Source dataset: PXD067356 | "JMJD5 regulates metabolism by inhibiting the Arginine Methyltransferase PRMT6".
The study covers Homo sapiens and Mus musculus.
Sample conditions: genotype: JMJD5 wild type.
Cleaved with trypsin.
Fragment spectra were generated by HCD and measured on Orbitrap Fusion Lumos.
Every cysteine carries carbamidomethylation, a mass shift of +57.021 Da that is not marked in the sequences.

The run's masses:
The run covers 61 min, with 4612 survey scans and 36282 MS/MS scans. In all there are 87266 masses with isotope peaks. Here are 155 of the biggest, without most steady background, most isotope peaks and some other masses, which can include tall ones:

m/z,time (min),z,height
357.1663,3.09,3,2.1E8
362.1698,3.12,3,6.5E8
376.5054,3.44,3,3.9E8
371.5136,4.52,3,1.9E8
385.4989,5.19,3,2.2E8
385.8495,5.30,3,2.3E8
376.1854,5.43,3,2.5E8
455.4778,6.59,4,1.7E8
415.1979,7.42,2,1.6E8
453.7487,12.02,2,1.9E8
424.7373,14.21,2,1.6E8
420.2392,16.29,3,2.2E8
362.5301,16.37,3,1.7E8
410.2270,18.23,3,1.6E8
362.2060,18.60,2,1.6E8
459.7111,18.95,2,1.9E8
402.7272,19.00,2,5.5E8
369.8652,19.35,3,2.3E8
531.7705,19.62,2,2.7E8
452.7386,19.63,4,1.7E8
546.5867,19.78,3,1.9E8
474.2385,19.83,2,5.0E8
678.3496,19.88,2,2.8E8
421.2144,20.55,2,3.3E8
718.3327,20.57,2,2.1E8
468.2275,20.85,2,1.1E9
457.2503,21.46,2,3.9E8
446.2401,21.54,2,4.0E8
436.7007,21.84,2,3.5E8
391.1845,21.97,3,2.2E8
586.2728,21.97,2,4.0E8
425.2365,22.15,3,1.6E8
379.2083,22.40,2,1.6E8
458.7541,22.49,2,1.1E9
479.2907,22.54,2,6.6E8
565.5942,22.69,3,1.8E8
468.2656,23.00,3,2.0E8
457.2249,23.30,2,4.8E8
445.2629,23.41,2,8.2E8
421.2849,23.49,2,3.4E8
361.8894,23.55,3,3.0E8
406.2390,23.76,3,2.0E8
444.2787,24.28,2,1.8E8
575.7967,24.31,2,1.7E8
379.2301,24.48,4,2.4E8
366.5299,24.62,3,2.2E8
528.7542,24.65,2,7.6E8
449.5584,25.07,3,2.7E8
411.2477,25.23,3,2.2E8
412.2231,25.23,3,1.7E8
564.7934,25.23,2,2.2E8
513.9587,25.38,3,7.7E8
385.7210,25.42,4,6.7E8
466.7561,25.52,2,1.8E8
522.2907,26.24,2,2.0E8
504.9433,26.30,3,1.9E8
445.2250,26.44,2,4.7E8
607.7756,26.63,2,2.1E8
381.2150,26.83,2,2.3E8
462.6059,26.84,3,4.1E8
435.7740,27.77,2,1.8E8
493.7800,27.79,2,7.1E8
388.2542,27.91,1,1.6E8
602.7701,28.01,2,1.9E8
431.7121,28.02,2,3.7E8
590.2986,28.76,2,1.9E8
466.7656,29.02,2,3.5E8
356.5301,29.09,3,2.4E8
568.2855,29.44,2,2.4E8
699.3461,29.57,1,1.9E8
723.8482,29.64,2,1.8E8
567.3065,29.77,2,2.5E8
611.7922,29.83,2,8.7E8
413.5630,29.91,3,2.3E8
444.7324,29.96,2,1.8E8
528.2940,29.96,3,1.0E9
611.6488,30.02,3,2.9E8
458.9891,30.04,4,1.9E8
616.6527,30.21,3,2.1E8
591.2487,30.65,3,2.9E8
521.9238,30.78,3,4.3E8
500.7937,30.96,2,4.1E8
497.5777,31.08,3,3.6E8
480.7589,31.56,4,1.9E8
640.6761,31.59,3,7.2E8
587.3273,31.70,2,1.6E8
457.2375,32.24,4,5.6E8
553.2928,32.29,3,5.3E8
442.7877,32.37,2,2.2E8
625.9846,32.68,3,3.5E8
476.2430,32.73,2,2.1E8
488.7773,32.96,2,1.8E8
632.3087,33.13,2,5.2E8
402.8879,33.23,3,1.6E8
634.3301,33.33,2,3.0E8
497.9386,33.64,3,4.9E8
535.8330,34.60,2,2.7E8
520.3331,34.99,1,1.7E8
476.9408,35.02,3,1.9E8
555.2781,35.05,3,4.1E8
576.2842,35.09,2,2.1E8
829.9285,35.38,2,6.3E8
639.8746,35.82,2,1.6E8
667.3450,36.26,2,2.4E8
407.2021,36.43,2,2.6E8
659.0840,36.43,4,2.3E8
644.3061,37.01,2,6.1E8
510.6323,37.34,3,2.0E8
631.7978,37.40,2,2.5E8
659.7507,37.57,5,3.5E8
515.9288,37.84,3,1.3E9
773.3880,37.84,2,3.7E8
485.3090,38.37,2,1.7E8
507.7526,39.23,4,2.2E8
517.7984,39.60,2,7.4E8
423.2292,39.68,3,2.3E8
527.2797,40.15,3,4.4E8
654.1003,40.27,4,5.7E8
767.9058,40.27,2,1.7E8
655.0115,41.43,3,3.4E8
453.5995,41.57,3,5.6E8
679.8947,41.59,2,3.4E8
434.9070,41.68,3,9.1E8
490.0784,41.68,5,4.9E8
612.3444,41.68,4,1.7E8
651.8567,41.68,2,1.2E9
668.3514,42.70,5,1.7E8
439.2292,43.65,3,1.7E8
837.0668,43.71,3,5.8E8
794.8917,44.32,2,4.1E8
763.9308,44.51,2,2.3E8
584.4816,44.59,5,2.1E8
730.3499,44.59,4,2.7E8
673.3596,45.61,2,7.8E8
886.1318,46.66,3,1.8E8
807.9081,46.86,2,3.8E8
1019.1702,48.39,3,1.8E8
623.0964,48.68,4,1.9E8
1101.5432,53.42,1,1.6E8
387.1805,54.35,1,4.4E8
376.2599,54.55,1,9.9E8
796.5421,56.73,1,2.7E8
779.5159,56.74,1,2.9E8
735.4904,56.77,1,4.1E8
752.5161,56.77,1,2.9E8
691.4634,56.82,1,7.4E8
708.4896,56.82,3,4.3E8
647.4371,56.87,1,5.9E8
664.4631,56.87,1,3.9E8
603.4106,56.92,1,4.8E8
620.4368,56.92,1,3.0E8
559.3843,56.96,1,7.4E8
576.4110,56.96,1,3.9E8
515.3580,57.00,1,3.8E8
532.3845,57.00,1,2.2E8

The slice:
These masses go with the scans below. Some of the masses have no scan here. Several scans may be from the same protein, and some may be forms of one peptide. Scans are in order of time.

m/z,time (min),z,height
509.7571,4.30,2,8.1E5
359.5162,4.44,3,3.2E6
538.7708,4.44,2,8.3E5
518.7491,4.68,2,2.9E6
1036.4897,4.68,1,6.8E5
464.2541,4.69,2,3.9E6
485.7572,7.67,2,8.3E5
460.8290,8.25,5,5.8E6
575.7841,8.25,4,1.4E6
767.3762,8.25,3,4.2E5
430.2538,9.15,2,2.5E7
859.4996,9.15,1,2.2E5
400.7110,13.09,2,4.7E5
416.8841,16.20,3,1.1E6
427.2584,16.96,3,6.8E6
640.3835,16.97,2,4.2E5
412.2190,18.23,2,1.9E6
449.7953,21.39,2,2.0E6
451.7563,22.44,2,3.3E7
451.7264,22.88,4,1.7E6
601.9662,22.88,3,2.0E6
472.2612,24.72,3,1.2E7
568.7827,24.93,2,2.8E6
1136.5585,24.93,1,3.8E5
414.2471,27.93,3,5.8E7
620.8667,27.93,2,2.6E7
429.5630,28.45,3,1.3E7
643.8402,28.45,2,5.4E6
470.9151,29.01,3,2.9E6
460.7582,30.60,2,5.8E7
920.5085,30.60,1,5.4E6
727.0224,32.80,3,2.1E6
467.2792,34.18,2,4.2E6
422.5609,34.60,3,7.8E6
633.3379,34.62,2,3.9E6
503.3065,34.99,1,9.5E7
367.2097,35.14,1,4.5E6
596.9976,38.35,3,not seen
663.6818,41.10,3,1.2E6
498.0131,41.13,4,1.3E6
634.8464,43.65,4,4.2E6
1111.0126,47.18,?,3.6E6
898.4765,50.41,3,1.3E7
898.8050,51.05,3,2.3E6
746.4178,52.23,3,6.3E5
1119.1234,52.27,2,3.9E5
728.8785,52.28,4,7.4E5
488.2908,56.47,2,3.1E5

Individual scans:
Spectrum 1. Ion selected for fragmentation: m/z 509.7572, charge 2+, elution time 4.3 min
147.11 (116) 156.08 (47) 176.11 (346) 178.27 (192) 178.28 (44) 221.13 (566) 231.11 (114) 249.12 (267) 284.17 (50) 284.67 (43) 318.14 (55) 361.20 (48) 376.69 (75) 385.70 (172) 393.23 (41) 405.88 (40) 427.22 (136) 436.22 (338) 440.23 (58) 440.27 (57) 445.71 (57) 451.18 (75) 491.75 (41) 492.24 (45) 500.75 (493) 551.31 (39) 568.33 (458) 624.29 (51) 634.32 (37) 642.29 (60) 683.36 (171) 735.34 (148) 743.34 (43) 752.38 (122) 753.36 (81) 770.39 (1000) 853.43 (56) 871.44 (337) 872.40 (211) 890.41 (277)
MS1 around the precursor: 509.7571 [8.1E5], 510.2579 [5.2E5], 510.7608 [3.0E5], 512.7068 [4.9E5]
Proposed peptides:
1. FTSDQRHK [99%]
Interpreted peaks: 147.11 = y1, 221.13 = a2, 231.11 = b2-H2O, 249.12 = b2, 284.17 = y2, 284.67 = y4^2, 318.14 = b3-H2O, 376.69 = y6-H2O^2, 385.70 = y6^2, 427.22 = y7-H2O^2, 436.22 = y7^2, 440.27 = y3, 451.18 = b4, 500.75 = p-H2O^2, 551.31 = y4-NH3, 568.33 = y4, 683.36 = y5, 735.34 = b6, 752.38 = y6-H2O, 753.36 = y6-NH3, 770.39 = y6, 853.43 = y7-H2O, 871.44 = y7, 872.40 = b7

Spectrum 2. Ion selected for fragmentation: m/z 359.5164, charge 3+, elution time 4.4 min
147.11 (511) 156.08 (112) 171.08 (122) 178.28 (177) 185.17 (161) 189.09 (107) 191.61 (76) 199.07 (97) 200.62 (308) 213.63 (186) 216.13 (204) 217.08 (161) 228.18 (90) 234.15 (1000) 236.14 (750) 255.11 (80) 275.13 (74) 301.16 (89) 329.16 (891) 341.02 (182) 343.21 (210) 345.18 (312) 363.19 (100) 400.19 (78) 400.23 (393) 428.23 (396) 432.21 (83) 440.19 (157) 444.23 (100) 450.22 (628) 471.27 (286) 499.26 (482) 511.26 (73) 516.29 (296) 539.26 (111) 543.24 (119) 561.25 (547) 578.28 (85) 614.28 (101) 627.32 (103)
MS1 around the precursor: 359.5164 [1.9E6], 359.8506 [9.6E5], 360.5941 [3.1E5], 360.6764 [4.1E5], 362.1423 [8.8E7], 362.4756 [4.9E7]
Proposed peptides:
1. GDRVAQSESK [99%]
Interpreted peaks: 147.11 = y1, 156.08 = b3-H2O^2, 189.09 = internal SE-CO, 199.07 = internal SE-H2O, 216.13 = y2-H2O, 217.08 = internal SE, 234.15 = y2, 301.16 = a3, 329.16 = b3, 345.18 = y3-H2O, 363.19 = y3, 400.23 = a4, 428.23 = b4, 432.21 = y4-H2O, 444.23 = y8-NH3^2, 450.22 = y4, 471.27 = a5, 499.26 = b5, 561.25 = y5-NH3, 578.28 = y5, 627.32 = b6

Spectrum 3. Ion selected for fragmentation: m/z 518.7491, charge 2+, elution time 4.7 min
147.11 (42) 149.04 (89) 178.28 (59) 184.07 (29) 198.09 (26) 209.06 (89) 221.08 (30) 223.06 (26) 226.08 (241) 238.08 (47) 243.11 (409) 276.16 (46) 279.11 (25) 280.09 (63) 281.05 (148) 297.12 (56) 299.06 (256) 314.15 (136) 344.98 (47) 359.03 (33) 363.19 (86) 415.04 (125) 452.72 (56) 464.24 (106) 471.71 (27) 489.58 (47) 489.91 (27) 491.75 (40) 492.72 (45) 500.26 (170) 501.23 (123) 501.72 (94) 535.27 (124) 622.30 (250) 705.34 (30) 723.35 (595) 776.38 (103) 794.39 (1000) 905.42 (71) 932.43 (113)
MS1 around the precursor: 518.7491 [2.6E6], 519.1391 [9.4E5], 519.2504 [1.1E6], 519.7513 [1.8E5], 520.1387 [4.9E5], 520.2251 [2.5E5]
Proposed peptides:
1. NQATSATSEK [99%]
Interpreted peaks: 147.11 = y1, 226.08 = b2-NH3, 243.11 = b2, 276.16 = y2, 297.12 = b3-NH3, 314.15 = b3, 363.19 = y3, 452.72 = y9-H2O^2, 464.24 = y4, 535.27 = y5, 622.30 = y6, 705.34 = y7-H2O, 723.35 = y7, 776.38 = y8-H2O, 794.39 = y8, 905.42 = y9-NH3

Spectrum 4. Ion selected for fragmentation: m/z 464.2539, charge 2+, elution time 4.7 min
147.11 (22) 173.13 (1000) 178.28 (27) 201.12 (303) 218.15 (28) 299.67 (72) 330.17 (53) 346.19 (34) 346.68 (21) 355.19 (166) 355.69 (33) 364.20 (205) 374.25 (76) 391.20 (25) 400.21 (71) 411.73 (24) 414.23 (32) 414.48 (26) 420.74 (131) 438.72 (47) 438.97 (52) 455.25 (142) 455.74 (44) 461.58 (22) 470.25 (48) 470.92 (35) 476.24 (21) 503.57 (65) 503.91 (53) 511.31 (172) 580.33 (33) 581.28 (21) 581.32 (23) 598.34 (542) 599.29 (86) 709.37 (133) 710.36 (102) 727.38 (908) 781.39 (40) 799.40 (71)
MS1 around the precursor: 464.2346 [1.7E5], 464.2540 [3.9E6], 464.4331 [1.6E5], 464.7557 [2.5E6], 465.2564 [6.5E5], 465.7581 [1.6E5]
Proposed peptides:
1. SLESHRAK [99%]
Interpreted peaks: 147.11 = y1, 173.13 = a2, 201.12 = b2, 218.15 = y2, 299.67 = y5^2, 330.17 = b3, 346.68 = b6-H2O^2, 355.19 = y6-H2O^2, 355.69 = b6^2, 364.20 = y6^2, 374.25 = y3, 391.20 = b7^2, 411.73 = y7-H2O^2, 420.74 = y7^2, 455.25 = p-H2O^2, 455.74 = p-NH3^2, 511.31 = y4, 580.33 = y5-H2O, 581.32 = y5-NH3, 598.34 = y5, 709.37 = y6-H2O, 710.36 = b6, 727.38 = y6, 781.39 = b7

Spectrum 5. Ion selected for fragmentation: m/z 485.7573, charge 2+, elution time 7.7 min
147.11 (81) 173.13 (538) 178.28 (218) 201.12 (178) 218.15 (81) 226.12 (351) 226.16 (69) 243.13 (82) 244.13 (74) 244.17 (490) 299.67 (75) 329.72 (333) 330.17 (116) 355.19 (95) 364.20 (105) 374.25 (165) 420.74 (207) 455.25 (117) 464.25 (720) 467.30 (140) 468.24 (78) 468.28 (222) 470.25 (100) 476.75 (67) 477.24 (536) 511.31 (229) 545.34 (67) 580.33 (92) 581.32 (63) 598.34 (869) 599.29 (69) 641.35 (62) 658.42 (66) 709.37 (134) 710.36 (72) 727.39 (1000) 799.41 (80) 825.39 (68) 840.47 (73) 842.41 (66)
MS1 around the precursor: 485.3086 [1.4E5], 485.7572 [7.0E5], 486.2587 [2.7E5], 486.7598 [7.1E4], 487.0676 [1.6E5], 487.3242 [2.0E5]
Compared with scan 4, this peptide measures about 43.01 Da heavier. Shared peaks include that scan's y2, y3, y4, y5, y5^2, y6, y6^2 and y7^2. Shifted by that mass: scan 4's b2 to 244.13.
Proposed peptides:
1. (+43.01)-SLESHRAK [90%]
Interpreted peaks: 147.11 = y1, 201.12 = y2-NH3, 218.15 = y2, 226.12 = b2-H2O, 243.13 = internal LE, 244.13 = b2, 299.67 = y5^2, 330.17 = internal LES, 355.19 = y6-H2O^2, 364.20 = y6^2, 374.25 = y3, 420.74 = y7^2, 476.75 = p-H2O^2, 477.24 = p-NH3^2, 511.31 = y4, 580.33 = y5-H2O, 581.32 = y5-NH3, 598.34 = y5, 709.37 = y6-H2O, 710.36 = y6-NH3, 727.39 = y6, 840.47 = y7

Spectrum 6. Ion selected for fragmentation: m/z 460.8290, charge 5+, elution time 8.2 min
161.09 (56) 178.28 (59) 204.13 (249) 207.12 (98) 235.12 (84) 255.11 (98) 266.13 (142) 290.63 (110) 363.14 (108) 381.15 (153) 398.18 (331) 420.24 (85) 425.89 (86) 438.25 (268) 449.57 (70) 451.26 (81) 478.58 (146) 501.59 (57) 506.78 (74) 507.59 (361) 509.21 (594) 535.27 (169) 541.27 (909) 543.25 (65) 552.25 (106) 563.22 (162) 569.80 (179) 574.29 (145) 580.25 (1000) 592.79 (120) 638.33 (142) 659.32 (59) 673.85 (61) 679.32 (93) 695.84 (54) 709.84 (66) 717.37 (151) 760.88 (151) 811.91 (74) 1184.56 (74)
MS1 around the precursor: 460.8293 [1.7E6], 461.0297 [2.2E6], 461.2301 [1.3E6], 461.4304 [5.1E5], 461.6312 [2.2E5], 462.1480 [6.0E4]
Proposed peptides:
1. HQDQAVTSSAHHRGGHGVPHGK [99%]
Interpreted peaks: 204.13 = y2, 207.12 = internal PH-CO, 235.12 = internal PH, 255.11 = b4^2, 266.13 = b2, 290.63 = b5^2, 363.14 = b3-H2O, 381.15 = b3, 420.24 = y4-H2O, 425.89 = y12^3, 438.25 = y4, 449.57 = y13^3, 478.58 = y14^3, 507.59 = y15^3, 509.21 = b4, 541.27 = y16^3, 552.25 = a5, 563.22 = b5-NH3, 569.80 = y11^2, 574.29 = y17^3, 580.25 = b5, 638.33 = y12^2, 673.85 = y13^2, 679.32 = b6, 717.37 = y14^2, 760.88 = y15^2

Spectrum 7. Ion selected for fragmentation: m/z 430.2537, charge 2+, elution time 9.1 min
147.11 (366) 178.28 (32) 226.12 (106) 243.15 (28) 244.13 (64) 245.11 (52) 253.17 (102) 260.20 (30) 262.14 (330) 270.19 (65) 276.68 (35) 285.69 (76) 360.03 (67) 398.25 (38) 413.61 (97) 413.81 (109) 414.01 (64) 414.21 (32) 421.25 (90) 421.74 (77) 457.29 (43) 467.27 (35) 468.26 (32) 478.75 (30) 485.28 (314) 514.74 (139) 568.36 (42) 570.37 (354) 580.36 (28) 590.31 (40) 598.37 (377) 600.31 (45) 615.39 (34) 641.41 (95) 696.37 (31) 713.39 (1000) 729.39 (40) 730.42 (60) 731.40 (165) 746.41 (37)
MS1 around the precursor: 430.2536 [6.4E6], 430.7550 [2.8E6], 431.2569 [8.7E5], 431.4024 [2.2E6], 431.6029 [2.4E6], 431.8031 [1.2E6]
Proposed peptides:
1. IRQSIDK [99%]
Interpreted peaks: 147.11 = y1, 243.15 = b4^2, 244.13 = y2-H2O, 245.11 = y2-NH3, 253.17 = b2-NH3, 262.14 = y2, 270.19 = b2, 398.25 = b3, 421.25 = p-H2O^2, 421.74 = p-NH3^2, 457.29 = a4, 467.27 = b4-H2O, 468.26 = b4-NH3, 485.28 = b4, 570.37 = a5, 580.36 = b5-H2O, 590.31 = y5, 598.37 = b5, 696.37 = b6-NH3, 713.39 = b6, 729.39 = y6-NH3, 746.41 = y6

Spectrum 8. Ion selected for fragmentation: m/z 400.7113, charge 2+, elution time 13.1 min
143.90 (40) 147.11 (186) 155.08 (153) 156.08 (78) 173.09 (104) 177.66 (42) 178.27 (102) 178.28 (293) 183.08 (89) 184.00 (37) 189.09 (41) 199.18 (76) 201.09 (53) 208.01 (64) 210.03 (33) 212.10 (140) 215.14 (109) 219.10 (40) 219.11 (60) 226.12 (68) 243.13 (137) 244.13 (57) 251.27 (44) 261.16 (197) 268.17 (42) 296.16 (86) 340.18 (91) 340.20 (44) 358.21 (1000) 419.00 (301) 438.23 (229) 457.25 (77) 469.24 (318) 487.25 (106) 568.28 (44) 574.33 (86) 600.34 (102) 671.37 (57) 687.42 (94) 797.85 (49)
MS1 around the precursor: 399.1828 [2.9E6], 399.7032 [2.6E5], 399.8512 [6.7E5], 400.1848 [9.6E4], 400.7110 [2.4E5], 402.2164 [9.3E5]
Proposed peptides:
1. EALEPNK [99%]
Interpreted peaks: 147.11 = y1, 173.09 = a2, 183.08 = b2-H2O, 201.09 = b2, 212.10 = internal PN, 215.14 = internal LE-CO, 243.13 = internal LE, 244.13 = y4^2, 261.16 = y2, 296.16 = b3-H2O, 340.20 = y3-H2O, 358.21 = y3, 469.24 = y4-H2O, 487.25 = y4, 600.34 = y5, 671.37 = y6

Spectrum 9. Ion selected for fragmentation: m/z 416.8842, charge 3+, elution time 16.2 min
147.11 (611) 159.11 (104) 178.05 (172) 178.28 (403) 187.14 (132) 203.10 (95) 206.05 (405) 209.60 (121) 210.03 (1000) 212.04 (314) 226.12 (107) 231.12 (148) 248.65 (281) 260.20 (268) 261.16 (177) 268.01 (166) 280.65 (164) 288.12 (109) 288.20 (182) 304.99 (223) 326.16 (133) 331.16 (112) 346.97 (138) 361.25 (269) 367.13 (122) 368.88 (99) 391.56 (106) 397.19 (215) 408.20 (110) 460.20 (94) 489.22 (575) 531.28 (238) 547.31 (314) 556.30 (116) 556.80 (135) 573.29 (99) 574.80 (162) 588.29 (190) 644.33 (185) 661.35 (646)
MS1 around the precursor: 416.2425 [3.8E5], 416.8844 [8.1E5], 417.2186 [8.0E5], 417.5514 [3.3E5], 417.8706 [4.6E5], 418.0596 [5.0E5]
Proposed peptides:
1. M(+15.99)NRAVNGETLK [99%]
Interpreted peaks: 147.11 = y1, 209.60 = b3^2, 260.20 = y2, 288.12 = internal GET, 361.25 = y3, 489.22 = b4, 547.31 = y5, 588.29 = b5, 644.33 = y6-NH3, 661.35 = y6

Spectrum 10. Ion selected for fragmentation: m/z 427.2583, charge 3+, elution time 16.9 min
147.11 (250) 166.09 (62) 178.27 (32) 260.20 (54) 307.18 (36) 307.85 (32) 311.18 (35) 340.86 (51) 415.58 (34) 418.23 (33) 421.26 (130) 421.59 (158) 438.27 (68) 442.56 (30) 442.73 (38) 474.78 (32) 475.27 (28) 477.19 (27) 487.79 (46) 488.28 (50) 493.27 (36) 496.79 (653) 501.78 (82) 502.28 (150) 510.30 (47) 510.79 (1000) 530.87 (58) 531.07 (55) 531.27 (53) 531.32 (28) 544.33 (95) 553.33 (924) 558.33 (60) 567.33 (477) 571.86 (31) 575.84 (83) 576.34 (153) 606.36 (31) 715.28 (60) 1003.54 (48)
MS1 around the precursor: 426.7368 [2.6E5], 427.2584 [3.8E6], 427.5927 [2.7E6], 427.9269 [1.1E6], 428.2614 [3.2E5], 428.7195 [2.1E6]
Proposed peptides:
1. HTRLRTSPALK [90%]
Interpreted peaks: 147.11 = y1, 260.20 = y2, 418.23 = b7-NH3^2, 421.26 = p-H2O^3, 421.59 = p-NH3^3, 475.27 = b8^2, 501.78 = b9-H2O^2, 502.28 = b9-NH3^2, 510.79 = b9^2, 558.33 = b10-H2O^2, 567.33 = b10^2, 571.86 = y10^2, 1003.54 = b9-NH3

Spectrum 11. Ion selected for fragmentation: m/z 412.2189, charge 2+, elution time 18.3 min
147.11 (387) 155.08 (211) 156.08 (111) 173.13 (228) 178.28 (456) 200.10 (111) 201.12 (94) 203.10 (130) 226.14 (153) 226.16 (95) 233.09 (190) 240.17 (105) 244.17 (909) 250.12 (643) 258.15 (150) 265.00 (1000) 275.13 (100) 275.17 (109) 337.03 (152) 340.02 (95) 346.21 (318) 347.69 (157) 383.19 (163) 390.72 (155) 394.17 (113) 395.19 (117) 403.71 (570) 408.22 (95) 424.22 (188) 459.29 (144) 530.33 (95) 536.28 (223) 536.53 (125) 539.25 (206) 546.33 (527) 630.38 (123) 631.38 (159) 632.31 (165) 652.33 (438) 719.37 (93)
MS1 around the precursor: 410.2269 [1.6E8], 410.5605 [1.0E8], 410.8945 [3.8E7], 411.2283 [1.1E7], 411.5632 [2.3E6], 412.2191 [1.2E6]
Proposed peptides:
1. NYSIAQK [99%]
Interpreted peaks: 147.11 = y1, 250.12 = a2, 258.15 = y2-NH3, 275.17 = y2, 346.21 = y3, 403.71 = p-NH3^2, 459.29 = y4, 546.33 = y5

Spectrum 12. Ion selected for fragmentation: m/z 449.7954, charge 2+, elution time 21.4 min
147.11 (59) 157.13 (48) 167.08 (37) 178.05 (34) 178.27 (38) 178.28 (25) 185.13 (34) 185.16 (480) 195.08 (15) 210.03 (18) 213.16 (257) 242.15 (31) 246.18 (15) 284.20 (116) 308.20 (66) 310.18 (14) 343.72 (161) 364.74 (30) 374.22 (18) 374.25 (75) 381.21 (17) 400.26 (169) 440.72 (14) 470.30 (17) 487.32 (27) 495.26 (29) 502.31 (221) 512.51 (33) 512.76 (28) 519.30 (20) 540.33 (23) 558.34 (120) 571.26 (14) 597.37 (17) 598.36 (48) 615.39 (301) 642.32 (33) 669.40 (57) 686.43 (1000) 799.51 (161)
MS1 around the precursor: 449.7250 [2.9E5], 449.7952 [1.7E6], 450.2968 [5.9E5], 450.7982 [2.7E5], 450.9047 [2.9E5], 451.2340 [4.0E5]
Proposed peptides:
1. VLALQARK [98%]
Interpreted peaks: 147.11 = y1, 157.13 = internal LA-CO, 185.13 = internal LA, 185.16 = a2, 213.16 = b2, 242.15 = internal LQ, 284.20 = b3, 308.20 = y5^2, 343.72 = y6^2, 374.25 = y3, 400.26 = y7^2, 502.31 = y4, 615.39 = y5, 669.40 = y6-NH3, 686.43 = y6, 799.51 = y7

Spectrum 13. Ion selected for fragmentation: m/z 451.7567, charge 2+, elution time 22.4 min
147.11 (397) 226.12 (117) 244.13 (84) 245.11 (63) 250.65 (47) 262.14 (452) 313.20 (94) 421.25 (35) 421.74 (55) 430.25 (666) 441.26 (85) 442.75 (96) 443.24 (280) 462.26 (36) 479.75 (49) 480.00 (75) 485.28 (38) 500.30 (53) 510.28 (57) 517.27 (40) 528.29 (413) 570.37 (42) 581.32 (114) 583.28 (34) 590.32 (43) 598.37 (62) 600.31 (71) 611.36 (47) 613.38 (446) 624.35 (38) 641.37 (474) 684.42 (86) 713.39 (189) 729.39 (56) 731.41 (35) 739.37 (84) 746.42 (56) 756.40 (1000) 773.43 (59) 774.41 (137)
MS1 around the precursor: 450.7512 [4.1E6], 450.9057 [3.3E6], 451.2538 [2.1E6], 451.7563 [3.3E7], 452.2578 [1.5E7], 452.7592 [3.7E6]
Compared with scan 7, the neutral mass is about 43.01 Da heavier. The peaks in common include that scan's y1, y2, y5 and y6. Moved by the same mass: that scan's b2 to 313.20, b3 to 441.26, b4 to 528.29, b5 to 641.37, b6 to 756.40.
Proposed peptides:
1. (+43.01)-IRQSIDK [90%]
Interpreted peaks: 147.11 = y1, 244.13 = y2-H2O, 245.11 = y2-NH3, 262.14 = y2, 313.20 = b2, 441.26 = b3, 442.75 = p-H2O^2, 443.24 = p-NH3^2, 462.26 = y4, 485.28 = internal RQSI, 500.30 = a4, 510.28 = b4-H2O, 528.29 = b4, 590.32 = y5, 613.38 = a5, 624.35 = b5-NH3, 641.37 = b5, 729.39 = y6-NH3, 739.37 = b6-NH3, 746.42 = y6, 756.40 = b6

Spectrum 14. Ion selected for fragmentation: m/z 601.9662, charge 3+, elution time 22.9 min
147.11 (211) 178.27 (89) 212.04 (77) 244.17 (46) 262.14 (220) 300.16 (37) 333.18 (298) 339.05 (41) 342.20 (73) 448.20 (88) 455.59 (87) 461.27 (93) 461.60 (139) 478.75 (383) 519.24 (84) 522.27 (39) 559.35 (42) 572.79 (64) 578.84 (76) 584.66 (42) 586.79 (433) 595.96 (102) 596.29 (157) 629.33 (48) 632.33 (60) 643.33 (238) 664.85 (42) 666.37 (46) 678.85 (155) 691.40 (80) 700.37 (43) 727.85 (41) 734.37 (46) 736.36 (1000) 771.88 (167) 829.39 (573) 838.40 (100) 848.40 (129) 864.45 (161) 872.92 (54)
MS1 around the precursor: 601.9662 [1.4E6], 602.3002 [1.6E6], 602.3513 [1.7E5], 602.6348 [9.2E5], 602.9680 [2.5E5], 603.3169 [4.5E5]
Proposed peptides:
1. RARLGEASDSELADADK [99%]
Interpreted peaks: 147.11 = y1, 262.14 = y2, 300.16 = internal LGE, 333.18 = y3, 342.20 = b6^2, 448.20 = y4, 478.75 = b9^2, 519.24 = y5, 522.27 = b10^2, 586.79 = b11^2, 595.96 = p-H2O^3, 596.29 = p-NH3^3, 632.33 = y6, 643.33 = b12^2, 666.37 = b6-NH3, 678.85 = b13^2, 727.85 = b14-NH3^2, 736.36 = b14^2, 771.88 = b15^2, 829.39 = b16^2, 848.40 = y8

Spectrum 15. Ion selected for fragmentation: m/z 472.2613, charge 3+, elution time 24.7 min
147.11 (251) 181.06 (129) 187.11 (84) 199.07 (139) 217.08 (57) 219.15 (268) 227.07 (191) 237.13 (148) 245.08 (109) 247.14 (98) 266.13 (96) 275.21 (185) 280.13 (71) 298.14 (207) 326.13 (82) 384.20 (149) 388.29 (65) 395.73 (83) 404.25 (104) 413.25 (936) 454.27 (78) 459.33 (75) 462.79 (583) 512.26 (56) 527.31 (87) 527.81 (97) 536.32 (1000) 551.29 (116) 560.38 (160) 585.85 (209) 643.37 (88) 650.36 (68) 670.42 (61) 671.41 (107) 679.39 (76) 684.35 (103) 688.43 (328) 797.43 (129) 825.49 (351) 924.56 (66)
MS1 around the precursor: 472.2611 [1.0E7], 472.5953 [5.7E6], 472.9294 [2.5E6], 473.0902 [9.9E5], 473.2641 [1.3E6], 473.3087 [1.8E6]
Proposed peptides:
1. EDVFVHQTAIKK [99%]
Interpreted peaks: 147.11 = y1, 217.08 = a2, 219.15 = internal VF-CO, 227.07 = b2-H2O, 237.13 = internal VH, 245.08 = b2, 247.14 = internal VF, 266.13 = internal HQ, 275.21 = y2, 326.13 = b3-H2O, 384.20 = internal FVH, 388.29 = y3, 404.25 = y7-H2O^2, 413.25 = y7^2, 454.27 = y8-NH3^2, 459.33 = y4, 462.79 = y8^2, 512.26 = internal FVHQ, 527.31 = y9-H2O^2, 527.81 = y9-NH3^2, 536.32 = y9^2, 560.38 = y5, 585.85 = y10^2, 643.37 = y11^2, 670.42 = y6-H2O, 671.41 = y6-NH3, 688.43 = y6, 825.49 = y7, 924.56 = y8

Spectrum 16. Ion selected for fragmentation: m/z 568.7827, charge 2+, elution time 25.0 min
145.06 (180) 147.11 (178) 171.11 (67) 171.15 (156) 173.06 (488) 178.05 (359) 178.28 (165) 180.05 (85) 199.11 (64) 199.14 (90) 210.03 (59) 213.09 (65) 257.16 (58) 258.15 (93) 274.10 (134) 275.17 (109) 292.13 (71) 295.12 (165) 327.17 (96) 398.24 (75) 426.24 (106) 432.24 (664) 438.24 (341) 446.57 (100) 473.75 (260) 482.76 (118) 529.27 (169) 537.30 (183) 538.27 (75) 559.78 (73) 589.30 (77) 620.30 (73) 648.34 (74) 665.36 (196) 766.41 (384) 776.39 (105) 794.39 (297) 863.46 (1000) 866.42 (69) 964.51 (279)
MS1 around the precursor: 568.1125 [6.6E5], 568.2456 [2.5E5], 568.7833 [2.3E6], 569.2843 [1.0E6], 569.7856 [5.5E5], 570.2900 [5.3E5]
Proposed peptides:
1. (+43.01)-ETPTQVYQK [90%]
Interpreted peaks: 145.06 = a1, 147.11 = y1, 171.11 = internal TP-CO, 173.06 = b1, 199.11 = internal TP, 257.16 = y2-H2O, 258.15 = y2-NH3, 274.10 = b2, 275.17 = y2, 292.13 = internal YQ, 327.17 = internal PTQ, 426.24 = internal PTQV, 432.24 = y7^2, 438.24 = y3, 473.75 = y8-H2O^2, 482.76 = y8^2, 537.30 = y4, 559.78 = p-H2O^2, 589.30 = internal PTQVY, 648.34 = y5-NH3, 665.36 = y5, 766.41 = y6, 863.46 = y7, 964.51 = y8

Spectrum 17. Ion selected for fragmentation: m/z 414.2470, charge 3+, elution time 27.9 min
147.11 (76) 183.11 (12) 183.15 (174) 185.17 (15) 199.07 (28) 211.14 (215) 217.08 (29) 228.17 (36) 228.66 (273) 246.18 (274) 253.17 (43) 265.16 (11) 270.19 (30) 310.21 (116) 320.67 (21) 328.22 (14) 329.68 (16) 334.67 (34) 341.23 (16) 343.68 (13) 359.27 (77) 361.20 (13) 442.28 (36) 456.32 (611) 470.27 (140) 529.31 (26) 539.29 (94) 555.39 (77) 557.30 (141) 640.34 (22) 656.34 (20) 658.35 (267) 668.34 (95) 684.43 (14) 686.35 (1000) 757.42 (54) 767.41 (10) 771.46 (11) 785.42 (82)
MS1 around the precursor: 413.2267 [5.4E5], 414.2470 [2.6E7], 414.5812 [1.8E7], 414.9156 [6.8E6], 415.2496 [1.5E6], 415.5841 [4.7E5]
Proposed peptides:
1. LRAESEVPIVK [99%]
Interpreted peaks: 147.11 = y1, 183.15 = internal PI-CO, 199.07 = internal ES-H2O, 211.14 = internal PI, 217.08 = internal ES, 228.17 = y2-H2O, 228.66 = y4^2, 246.18 = y2, 253.17 = b2-NH3, 270.19 = b2, 310.21 = internal VPI, 334.67 = b6-H2O^2, 341.23 = b3, 343.68 = b6^2, 359.27 = y3, 442.28 = a4, 456.32 = y4, 470.27 = b4, 529.31 = a5, 539.29 = b5-H2O, 555.39 = y5, 557.30 = b5, 658.35 = a6, 668.34 = b6-H2O, 684.43 = y6, 686.35 = b6, 757.42 = a7, 767.41 = b7-H2O, 771.46 = y7, 785.42 = b7

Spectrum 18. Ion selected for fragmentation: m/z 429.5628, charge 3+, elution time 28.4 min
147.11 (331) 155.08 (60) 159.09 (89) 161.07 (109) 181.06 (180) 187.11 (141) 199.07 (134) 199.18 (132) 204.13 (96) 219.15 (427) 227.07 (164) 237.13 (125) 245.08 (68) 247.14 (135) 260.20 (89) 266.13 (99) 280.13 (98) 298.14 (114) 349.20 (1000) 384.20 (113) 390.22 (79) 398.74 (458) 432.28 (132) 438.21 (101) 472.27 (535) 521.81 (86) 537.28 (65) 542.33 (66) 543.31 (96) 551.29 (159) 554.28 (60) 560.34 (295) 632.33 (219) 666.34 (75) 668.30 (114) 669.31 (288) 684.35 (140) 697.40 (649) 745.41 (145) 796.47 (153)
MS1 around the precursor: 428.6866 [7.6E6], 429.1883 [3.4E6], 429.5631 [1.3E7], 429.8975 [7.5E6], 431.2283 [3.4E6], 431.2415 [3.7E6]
Against scan 15, this peptide measures about 128.10 Da lighter. Recurring here: that scan's b2 and y1. Moved by the same mass, divided by the ion's charge: scan 15's y3 to 260.20 (y2 here), y5 to 432.28 (y4 here), y6 to 560.34 (y5 here), y7 to 697.40 (y6 here), y7^2 to 349.20 (y6^2 here).
Proposed peptides:
1. EDVFVHQTAIK [99%]
Interpreted peaks: 147.11 = y1, 219.15 = internal VF-CO, 227.07 = b2-H2O, 237.13 = internal VH, 245.08 = b2, 247.14 = internal VF, 260.20 = y2, 266.13 = internal HQ, 349.20 = y6^2, 384.20 = internal FVH, 398.74 = y7^2, 432.28 = y4, 438.21 = internal HQTA, 472.27 = y8^2, 521.81 = y9^2, 542.33 = y5-H2O, 543.31 = y5-NH3, 560.34 = y5, 697.40 = y6, 796.47 = y7

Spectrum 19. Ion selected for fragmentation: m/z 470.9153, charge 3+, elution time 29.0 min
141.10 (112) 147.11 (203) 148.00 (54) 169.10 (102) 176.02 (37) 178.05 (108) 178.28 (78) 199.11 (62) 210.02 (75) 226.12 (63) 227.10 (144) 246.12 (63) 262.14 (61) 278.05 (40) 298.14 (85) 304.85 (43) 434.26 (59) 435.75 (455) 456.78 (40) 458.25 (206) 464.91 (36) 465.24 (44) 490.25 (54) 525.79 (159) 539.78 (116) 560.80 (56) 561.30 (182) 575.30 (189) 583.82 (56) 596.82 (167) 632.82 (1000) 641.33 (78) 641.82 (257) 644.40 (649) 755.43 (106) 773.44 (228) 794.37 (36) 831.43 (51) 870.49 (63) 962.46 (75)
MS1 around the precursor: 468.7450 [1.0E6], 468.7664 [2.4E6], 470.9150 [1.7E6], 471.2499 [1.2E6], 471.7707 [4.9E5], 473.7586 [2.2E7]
Proposed peptides:
1. SWRVRYMVADK [90%]
Interpreted peaks: 147.11 = y1, 246.12 = a2, 262.14 = y2, 464.91 = p-H2O^3, 465.24 = p-NH3^3, 490.25 = b7^2, 539.78 = b8^2, 560.80 = y9-NH3^2, 575.30 = b9^2, 632.82 = b10^2, 831.43 = b6-NH3, 962.46 = b7-NH3

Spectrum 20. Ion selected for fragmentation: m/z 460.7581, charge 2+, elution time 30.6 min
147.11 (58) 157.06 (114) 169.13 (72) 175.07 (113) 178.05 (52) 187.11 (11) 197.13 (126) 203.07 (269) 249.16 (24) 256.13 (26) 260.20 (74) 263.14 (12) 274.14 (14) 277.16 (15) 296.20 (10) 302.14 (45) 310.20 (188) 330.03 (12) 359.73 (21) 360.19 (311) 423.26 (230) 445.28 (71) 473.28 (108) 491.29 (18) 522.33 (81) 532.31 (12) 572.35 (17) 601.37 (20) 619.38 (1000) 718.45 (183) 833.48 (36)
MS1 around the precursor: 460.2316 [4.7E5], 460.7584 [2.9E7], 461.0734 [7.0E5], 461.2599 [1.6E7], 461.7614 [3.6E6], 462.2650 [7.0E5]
Proposed peptides:
1. SDVPVYLK [99%]
Interpreted peaks: 147.11 = y1, 169.13 = internal VP-CO, 175.07 = a2, 197.13 = internal VP, 203.07 = b2, 249.16 = internal YL-CO, 260.20 = y2, 263.14 = internal VY, 274.14 = a3, 277.16 = internal YL, 296.20 = internal VPV, 302.14 = b3, 310.20 = y5^2, 359.73 = y6^2, 360.19 = internal PVY, 423.26 = y3, 473.28 = internal PVYL, 522.33 = y4, 619.38 = y5, 718.45 = y6, 833.48 = y7

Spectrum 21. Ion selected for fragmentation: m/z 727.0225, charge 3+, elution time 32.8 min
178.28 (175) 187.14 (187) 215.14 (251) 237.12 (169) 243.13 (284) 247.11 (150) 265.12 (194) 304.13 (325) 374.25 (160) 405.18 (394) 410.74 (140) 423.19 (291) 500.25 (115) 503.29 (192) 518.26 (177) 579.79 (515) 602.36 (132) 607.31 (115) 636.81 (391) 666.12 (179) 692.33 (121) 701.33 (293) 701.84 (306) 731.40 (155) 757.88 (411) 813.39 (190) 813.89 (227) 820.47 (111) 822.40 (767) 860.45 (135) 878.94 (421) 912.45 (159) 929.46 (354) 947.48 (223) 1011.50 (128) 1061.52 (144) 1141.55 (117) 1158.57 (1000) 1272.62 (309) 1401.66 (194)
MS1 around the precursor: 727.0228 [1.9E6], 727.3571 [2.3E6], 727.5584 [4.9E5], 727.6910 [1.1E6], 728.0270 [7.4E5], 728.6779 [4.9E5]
Proposed peptides:
1. GTYTIELENPNSEEVEARK [99%]
Interpreted peaks: 187.14 = internal TI-CO, 215.14 = internal TI, 237.12 = internal TY-CO, 243.13 = internal IE, 247.11 = internal TY-H2O, 265.12 = internal TY, 304.13 = b3-H2O, 374.25 = y3, 405.18 = b4-H2O, 423.19 = b4, 503.29 = y4, 518.26 = b5-H2O, 579.79 = y10^2, 602.36 = y5, 636.81 = y11^2, 692.33 = y12-H2O^2, 701.33 = y12^2, 701.84 = y12^2 iso1, 731.40 = y6, 757.88 = y13^2, 813.39 = y14-H2O^2, 813.89 = y14-NH3^2, 822.40 = y14^2, 860.45 = y7, 878.94 = y15^2, 929.46 = y16^2, 947.48 = y8, 1061.52 = y9, 1141.55 = y10-NH3, 1158.57 = y10, 1272.62 = y11, 1401.66 = y12

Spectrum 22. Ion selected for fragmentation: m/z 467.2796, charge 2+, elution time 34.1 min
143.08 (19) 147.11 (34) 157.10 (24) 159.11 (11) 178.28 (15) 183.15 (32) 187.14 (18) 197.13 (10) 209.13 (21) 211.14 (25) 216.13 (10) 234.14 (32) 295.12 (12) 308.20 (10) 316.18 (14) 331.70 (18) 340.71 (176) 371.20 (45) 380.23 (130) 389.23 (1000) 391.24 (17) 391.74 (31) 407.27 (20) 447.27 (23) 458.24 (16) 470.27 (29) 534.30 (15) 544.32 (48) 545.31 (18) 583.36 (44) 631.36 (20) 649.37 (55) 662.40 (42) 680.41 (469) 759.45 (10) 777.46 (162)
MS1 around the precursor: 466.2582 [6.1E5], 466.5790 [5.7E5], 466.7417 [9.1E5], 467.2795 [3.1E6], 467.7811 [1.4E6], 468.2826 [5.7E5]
Proposed peptides:
1. (+43.01)-IPPLVHSK [85%]
Interpreted peaks: 147.11 = y1, 157.10 = b1, 183.15 = internal PL-CO, 211.14 = internal PL, 216.13 = y2-H2O, 234.14 = y2, 308.20 = internal PPL, 331.70 = y6-H2O^2, 340.71 = y6^2, 371.20 = y3, 380.23 = y7-H2O^2, 389.23 = y7^2, 407.27 = internal PPLV, 447.27 = internal PLVH, 470.27 = y4, 534.30 = internal PLVHS, 544.32 = internal PPLVH, 583.36 = y5, 631.36 = internal PPLVHS, 662.40 = y6-H2O, 680.41 = y6, 759.45 = y7-H2O, 777.46 = y7

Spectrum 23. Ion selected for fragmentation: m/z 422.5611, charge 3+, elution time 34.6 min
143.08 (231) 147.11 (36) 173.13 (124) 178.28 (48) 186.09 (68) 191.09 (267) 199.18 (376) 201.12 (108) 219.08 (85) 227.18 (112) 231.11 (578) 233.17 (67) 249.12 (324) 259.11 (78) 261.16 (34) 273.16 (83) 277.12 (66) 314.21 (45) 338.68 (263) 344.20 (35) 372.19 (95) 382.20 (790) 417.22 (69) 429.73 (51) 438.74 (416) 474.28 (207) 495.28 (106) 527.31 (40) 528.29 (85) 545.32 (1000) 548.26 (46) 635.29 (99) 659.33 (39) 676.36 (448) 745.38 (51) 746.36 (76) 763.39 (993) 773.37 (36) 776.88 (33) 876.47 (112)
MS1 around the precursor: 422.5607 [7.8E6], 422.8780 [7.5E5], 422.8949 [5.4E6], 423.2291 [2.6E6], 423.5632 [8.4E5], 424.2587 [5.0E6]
Proposed peptides:
1. EFLLSMANRGK [99%]
Interpreted peaks: 147.11 = y1, 173.13 = internal LS-CO, 191.09 = internal SM-CO, 199.18 = internal LL-CO, 201.12 = internal LS, 219.08 = internal SM, 227.18 = internal LL, 233.17 = internal FL-CO, 249.12 = a2, 259.11 = b2-H2O, 261.16 = internal FL, 273.16 = y5^2, 277.12 = b2, 314.21 = internal LLS, 338.68 = y6^2, 372.19 = b3-H2O, 382.20 = y7^2, 429.73 = y8-H2O^2, 438.74 = y8^2, 474.28 = y4, 495.28 = y9^2, 528.29 = y5-NH3, 545.32 = y5, 659.33 = y6-NH3, 676.36 = y6, 745.38 = y7-H2O, 746.36 = y7-NH3, 763.39 = y7, 876.47 = y8

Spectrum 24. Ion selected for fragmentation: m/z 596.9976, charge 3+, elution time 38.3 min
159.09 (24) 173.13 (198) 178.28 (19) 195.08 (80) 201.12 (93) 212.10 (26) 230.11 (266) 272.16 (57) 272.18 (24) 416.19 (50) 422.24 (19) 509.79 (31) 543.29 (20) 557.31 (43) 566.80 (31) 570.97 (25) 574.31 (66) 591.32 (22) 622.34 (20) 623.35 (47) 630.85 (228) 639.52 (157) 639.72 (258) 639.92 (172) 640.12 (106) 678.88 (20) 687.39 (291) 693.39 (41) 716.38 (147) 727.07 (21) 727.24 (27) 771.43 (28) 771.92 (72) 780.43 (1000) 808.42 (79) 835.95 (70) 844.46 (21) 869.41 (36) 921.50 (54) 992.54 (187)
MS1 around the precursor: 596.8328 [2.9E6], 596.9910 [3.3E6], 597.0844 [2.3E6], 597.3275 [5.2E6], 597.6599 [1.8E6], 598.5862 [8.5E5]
Proposed peptides: not identified

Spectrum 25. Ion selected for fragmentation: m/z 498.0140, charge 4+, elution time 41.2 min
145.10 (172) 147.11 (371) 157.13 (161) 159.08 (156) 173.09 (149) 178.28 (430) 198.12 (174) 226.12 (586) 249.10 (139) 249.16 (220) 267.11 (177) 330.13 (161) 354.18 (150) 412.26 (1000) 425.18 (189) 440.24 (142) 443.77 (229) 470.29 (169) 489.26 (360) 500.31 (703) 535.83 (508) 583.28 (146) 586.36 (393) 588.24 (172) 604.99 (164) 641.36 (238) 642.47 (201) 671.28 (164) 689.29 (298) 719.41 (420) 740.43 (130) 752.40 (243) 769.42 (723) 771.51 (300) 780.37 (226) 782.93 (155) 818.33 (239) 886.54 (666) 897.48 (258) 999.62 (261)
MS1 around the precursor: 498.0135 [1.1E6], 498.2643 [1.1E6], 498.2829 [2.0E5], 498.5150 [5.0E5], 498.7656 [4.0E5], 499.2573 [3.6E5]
Proposed peptides:
1. SAEHYTETALDEIRLLK [99%]
Interpreted peaks: 145.10 = internal TA-CO, 147.11 = y1, 159.08 = b2, 173.09 = internal TA, 249.10 = internal EH-H2O, 267.11 = internal EH, 425.18 = b4, 443.77 = y7^2, 500.31 = y8^2, 535.83 = y9^2, 586.36 = y10^2, 588.24 = b5, 642.47 = y5, 671.28 = b6-H2O, 689.29 = b6, 771.51 = y6, 782.93 = y13^2, 818.33 = b7, 886.54 = y7, 999.62 = y8

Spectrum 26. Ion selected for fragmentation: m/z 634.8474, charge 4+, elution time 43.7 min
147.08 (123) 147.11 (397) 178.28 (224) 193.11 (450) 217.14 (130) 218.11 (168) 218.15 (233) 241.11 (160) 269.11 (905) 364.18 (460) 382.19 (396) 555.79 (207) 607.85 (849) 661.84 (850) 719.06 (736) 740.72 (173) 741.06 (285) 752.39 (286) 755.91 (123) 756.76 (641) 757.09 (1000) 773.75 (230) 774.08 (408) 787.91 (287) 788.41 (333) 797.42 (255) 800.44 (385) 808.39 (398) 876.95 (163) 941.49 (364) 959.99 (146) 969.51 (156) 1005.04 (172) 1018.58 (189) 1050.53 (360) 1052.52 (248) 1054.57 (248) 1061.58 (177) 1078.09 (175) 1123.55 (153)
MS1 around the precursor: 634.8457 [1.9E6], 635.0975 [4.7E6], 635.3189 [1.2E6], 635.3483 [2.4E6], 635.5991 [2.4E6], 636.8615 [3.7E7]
Proposed peptides:
1. HMLPTVLRMAGDPVANVRFNVAK [90%]
Interpreted peaks: 147.11 = y1, 218.15 = y2, 241.11 = a2, 269.11 = b2, 364.18 = b3-H2O, 382.19 = b3, 607.85 = y11^2, 661.84 = b12^2, 719.06 = y20^3, 740.72 = b20^3, 741.06 = b20^3 iso1, 756.76 = y21^3, 757.09 = y21^3 iso1, 773.75 = b21^3, 774.08 = b21^3 iso1, 797.42 = b22^3, 800.44 = y22^3, 1018.58 = y9, 1061.58 = b9-H2O, 1078.09 = y20^2

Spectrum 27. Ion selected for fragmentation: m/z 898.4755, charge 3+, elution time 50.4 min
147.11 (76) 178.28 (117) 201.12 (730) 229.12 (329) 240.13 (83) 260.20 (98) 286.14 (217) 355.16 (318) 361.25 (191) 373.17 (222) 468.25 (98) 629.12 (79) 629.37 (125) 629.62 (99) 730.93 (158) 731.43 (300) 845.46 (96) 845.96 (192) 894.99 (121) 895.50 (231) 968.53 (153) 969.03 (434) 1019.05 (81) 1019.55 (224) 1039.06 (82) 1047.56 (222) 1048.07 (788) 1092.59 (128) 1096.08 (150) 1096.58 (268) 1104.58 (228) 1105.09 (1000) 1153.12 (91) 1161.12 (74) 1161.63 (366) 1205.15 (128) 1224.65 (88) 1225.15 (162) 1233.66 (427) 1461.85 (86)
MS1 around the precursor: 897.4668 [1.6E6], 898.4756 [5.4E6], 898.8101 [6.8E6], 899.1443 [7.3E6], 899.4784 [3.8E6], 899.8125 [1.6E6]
Proposed peptides:
1. DLGSLNGTFVNDVRIPEQTYITLK [99%]
Interpreted peaks: 147.11 = y1, 201.12 = a2, 229.12 = b2, 260.20 = y2, 286.14 = b3, 355.16 = b4-H2O, 361.25 = y3, 373.17 = b4, 468.25 = b5-H2O, 730.93 = y12^2, 845.46 = y14^2, 845.96 = y14^2 iso1, 894.99 = y15^2, 895.50 = y15^2 iso1, 968.53 = y16^2, 1019.05 = y17^2, 1039.06 = y18-NH3^2, 1047.56 = y18^2, 1092.59 = y9, 1096.08 = y19-NH3^2, 1096.58 = y19-NH3^2 iso1, 1104.58 = y19^2, 1161.12 = y20^2, 1224.65 = y22-NH3^2, 1225.15 = y22-NH3^2 iso1

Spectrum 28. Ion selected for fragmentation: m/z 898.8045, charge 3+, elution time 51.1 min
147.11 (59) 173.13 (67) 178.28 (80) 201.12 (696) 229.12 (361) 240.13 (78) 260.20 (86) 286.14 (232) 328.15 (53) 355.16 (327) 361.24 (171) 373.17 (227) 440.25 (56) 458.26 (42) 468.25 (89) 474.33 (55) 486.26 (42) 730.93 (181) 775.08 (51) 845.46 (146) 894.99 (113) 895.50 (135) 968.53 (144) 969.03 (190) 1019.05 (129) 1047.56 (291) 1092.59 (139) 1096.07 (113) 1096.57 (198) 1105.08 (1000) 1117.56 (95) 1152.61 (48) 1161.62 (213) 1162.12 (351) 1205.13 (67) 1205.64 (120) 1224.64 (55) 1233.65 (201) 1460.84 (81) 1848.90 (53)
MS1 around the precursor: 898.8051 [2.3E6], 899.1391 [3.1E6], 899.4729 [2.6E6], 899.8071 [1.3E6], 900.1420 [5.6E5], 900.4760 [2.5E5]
Compared with scan 27, the neutral mass is about 0.99 Da heavier. Shared peaks include that scan's y3, y9, y12^2, y14^2, y15^2, y16^2, y17^2 and y18^2. Moved by the same mass, divided by the ion's charge: scan 27's y19^2 to 1105.08, y20^2 to 1161.62.
Proposed peptides:
1. DLGSLN(+0.98)GTFVNDVRIPEQTYITLK [99%]
Interpreted peaks: 147.11 = y1, 201.12 = a2, 229.12 = b2, 260.20 = y2, 286.14 = b3, 355.16 = b4-H2O, 361.24 = y3, 373.17 = b4, 458.26 = a5, 468.25 = b5-H2O, 474.33 = y4, 486.26 = b5, 730.93 = y12^2, 845.46 = y14^2, 894.99 = y15^2, 895.50 = y15^2 iso1, 968.53 = y16^2, 969.03 = y16^2 iso1, 1019.05 = y17^2, 1047.56 = y18^2, 1092.59 = y9, 1096.07 = y19-H2O^2, 1096.57 = y19-NH3^2, 1105.08 = y19^2, 1152.61 = y20-H2O^2, 1161.62 = y20^2, 1162.12 = y20^2 iso1, 1205.13 = y21^2, 1205.64 = y21^2 iso1, 1224.64 = y22-H2O^2, 1233.65 = y22^2, 1460.84 = y12

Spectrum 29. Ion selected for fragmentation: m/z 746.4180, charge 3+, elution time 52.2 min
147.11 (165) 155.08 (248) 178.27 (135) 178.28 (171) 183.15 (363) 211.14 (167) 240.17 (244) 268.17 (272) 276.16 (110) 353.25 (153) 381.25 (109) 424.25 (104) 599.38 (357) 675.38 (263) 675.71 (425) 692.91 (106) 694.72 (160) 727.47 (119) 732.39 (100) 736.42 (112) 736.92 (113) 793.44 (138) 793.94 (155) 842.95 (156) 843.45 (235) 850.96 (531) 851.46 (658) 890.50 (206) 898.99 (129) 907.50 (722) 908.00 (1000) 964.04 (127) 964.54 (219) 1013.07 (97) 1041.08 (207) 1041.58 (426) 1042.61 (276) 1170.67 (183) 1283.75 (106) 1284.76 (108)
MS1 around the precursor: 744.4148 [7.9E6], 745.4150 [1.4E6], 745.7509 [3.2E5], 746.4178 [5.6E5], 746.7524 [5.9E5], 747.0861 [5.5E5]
Proposed peptides:
1. (+43.01)-IGPILDNSTLQSEVKPILEK [85%]
Interpreted peaks: 147.11 = y1, 268.17 = internal GPI, 276.16 = y2, 381.25 = internal GPIL, 424.25 = b4, 599.38 = y5, 675.38 = y18^3, 675.71 = y18^3 iso1, 692.91 = y12^2, 727.47 = y6, 736.42 = y13^2, 736.92 = y13^2 iso1, 793.44 = y14^2, 793.94 = y14^2 iso1, 850.96 = y15^2, 851.46 = y15^2 iso1, 898.99 = y16-NH3^2, 907.50 = y16^2, 908.00 = y16^2 iso1, 964.04 = y17^2, 964.54 = y17^2 iso1, 1041.08 = y19^2, 1041.58 = y19^2 iso1, 1042.61 = y9, 1170.67 = y10, 1283.75 = y11, 1284.76 = y11 iso1

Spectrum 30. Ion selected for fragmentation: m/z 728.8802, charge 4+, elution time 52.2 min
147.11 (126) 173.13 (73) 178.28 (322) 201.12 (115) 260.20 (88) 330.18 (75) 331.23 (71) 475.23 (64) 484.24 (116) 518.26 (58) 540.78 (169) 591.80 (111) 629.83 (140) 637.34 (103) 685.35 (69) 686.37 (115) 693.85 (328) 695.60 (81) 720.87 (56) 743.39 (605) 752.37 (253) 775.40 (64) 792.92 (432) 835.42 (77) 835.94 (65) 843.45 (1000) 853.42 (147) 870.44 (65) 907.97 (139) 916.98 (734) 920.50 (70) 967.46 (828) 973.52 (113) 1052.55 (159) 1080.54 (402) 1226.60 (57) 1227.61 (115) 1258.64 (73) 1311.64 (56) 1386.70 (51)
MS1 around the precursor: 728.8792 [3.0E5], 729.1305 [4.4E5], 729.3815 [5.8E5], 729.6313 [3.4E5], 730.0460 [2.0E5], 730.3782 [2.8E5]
Proposed peptides:
1. LRFGYDTNLFTVVQGEMRVPEEALK [99%]
Interpreted peaks: 147.11 = y1, 173.13 = internal TV-CO, 201.12 = internal TV, 260.20 = y2, 331.23 = y3, 475.23 = b8-H2O^2, 484.24 = b8^2, 540.78 = b9^2, 629.83 = y11^2, 637.34 = b5, 685.35 = y12-NH3^2, 686.37 = y6, 693.85 = y12^2, 743.39 = y13^2, 752.37 = b6, 775.40 = b20^3, 792.92 = y14^2, 843.45 = y15^2, 853.42 = b7, 907.97 = y16-H2O^2, 916.98 = y16^2, 967.46 = b8, 973.52 = y17^2, 1052.55 = a9, 1080.54 = b9, 1227.61 = b10, 1258.64 = y11, 1311.64 = b11-NH3, 1386.70 = y12

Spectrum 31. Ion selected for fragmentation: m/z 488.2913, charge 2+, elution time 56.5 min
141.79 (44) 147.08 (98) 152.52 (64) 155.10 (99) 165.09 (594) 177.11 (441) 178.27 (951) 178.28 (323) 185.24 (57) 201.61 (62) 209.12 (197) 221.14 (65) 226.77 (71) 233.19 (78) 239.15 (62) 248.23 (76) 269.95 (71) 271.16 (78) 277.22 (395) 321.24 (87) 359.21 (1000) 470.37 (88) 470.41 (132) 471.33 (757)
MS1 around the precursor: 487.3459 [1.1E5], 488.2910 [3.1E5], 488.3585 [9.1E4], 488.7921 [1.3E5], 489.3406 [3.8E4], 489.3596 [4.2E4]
Proposed peptides: unidentified

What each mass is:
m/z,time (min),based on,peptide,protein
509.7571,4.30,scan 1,FTSDQRHK,CEP170
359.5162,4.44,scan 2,GDRVAQSESK,CEP170
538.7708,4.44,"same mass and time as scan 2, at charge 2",GDRVAQSESK,CEP170
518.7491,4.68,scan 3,NQATSATSEK,CEP170
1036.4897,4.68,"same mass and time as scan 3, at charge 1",NQATSATSEK,CEP170
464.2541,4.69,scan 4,SLESHRAK,CEP170
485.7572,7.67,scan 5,(+43.01)-SLESHRAK,CEP170
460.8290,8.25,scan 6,HQDQAVTSSAHHRGGHGVPHGK,CEP170
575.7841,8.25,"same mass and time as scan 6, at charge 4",HQDQAVTSSAHHRGGHGVPHGK,CEP170
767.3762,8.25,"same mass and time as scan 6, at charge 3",HQDQAVTSSAHHRGGHGVPHGK,CEP170
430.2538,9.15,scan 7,IRQSIDK,CEP170 (or a close relative)
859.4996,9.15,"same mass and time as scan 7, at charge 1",IRQSIDK,CEP170 (or a close relative)
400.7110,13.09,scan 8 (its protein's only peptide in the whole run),EALEPNK,NPHP1 (rests on one peptide)
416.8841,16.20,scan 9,M(+15.99)NRAVNGETLK,CEP170
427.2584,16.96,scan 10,HTRLRTSPALK,CEP170
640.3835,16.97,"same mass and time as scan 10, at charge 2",HTRLRTSPALK,CEP170
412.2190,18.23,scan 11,NYSIAQK,TRRAP
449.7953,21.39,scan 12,VLALQARK,SRPK1
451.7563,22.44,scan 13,(+43.01)-IRQSIDK,CEP170 (or a close relative)
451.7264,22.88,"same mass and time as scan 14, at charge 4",RARLGEASDSELADADK,CEP170
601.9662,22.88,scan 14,RARLGEASDSELADADK,CEP170
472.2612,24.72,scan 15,EDVFVHQTAIKK,YBX1 (or a close relative)
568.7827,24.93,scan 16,(+43.01)-ETPTQVYQK,CEP170
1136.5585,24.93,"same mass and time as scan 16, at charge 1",(+43.01)-ETPTQVYQK,CEP170
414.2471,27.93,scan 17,LRAESEVPIVK,CEP170 (or a close relative)
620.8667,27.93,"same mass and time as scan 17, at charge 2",LRAESEVPIVK,CEP170 (or a close relative)
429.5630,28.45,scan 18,EDVFVHQTAIK,YBX1 (or a close relative)
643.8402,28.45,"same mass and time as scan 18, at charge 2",EDVFVHQTAIK,YBX1 (or a close relative)
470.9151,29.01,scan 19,SWRVRYMVADK,PPP2R1A (or a close relative)
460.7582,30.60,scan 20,SDVPVYLK,CEP170
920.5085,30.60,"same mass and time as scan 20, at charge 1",SDVPVYLK,CEP170
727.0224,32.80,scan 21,GTYTIELENPNSEEVEARK,CEP170
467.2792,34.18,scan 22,(+43.01)-IPPLVHSK,CEP170 (or a close relative)
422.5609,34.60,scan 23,EFLLSMANRGK,PPIG
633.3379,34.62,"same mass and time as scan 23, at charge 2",EFLLSMANRGK,PPIG
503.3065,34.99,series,"probably an ethoxylated polymer, in a series with steps of C2H4O",-
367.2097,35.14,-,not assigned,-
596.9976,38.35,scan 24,not assigned,-
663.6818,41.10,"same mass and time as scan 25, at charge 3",SAEHYTETALDEIRLLK,SRPK1
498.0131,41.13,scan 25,SAEHYTETALDEIRLLK,SRPK1
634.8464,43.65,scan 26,HMLPTVLRMAGDPVANVRFNVAK,PPP2R1A
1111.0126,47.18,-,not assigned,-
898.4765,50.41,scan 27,DLGSLNGTFVNDVRIPEQTYITLK,CEP170
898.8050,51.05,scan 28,DLGSLN(+0.98)GTFVNDVRIPEQTYITLK,CEP170
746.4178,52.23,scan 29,(+43.01)-IGPILDNSTLQSEVKPILEK,PPP2R1A
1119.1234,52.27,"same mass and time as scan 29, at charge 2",(+43.01)-IGPILDNSTLQSEVKPILEK,PPP2R1A
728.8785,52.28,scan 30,LRFGYDTNLFTVVQGEMRVPEEALK,CEP170
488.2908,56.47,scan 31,not assigned,-

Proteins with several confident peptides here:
- Scans 1, 2, 3, 4, 5, 6, 7, 9, 10, 13, 14, 16, 17, 20, 21, 22, 27, 28 and 30: 16 peptides of Centrosomal protein of 170 kDa (CEP170, Q5SW79). These scans cover residues 59-82, 87-111, 301-308, 359-366, 419-440, 481-490, 500-518, 654-661, 681-689, 701-711, 799-808, 1105-1121, 1254-1264, 1368-1375, 1428-1434 and 1457-1467 of its 1584 residues. 3 of the peptides could also come from a close relative.
- Scans 12 and 25: 2 peptides of SRSF protein kinase 1 (SRPK1, Q96SB4). These scans cover residues 5-12 and 113-129 of its 655 residues.
- Scans 15 and 18: 2 peptides of Y-box-binding protein 1 (YBX1, P67809). These scans cover residues 82-93 of its 324 residues. Each could also come from a close relative.
- Scans 19, 26 and 29: 3 peptides of Serine/threonine-protein phosphatase 2A 65 kDa regulatory subunit A alpha isoform (PPP2R1A, P30153). These scans cover residues 256-266, 520-542 and 547-566 of its 589 residues. 1 of the peptides could also come from a close relative.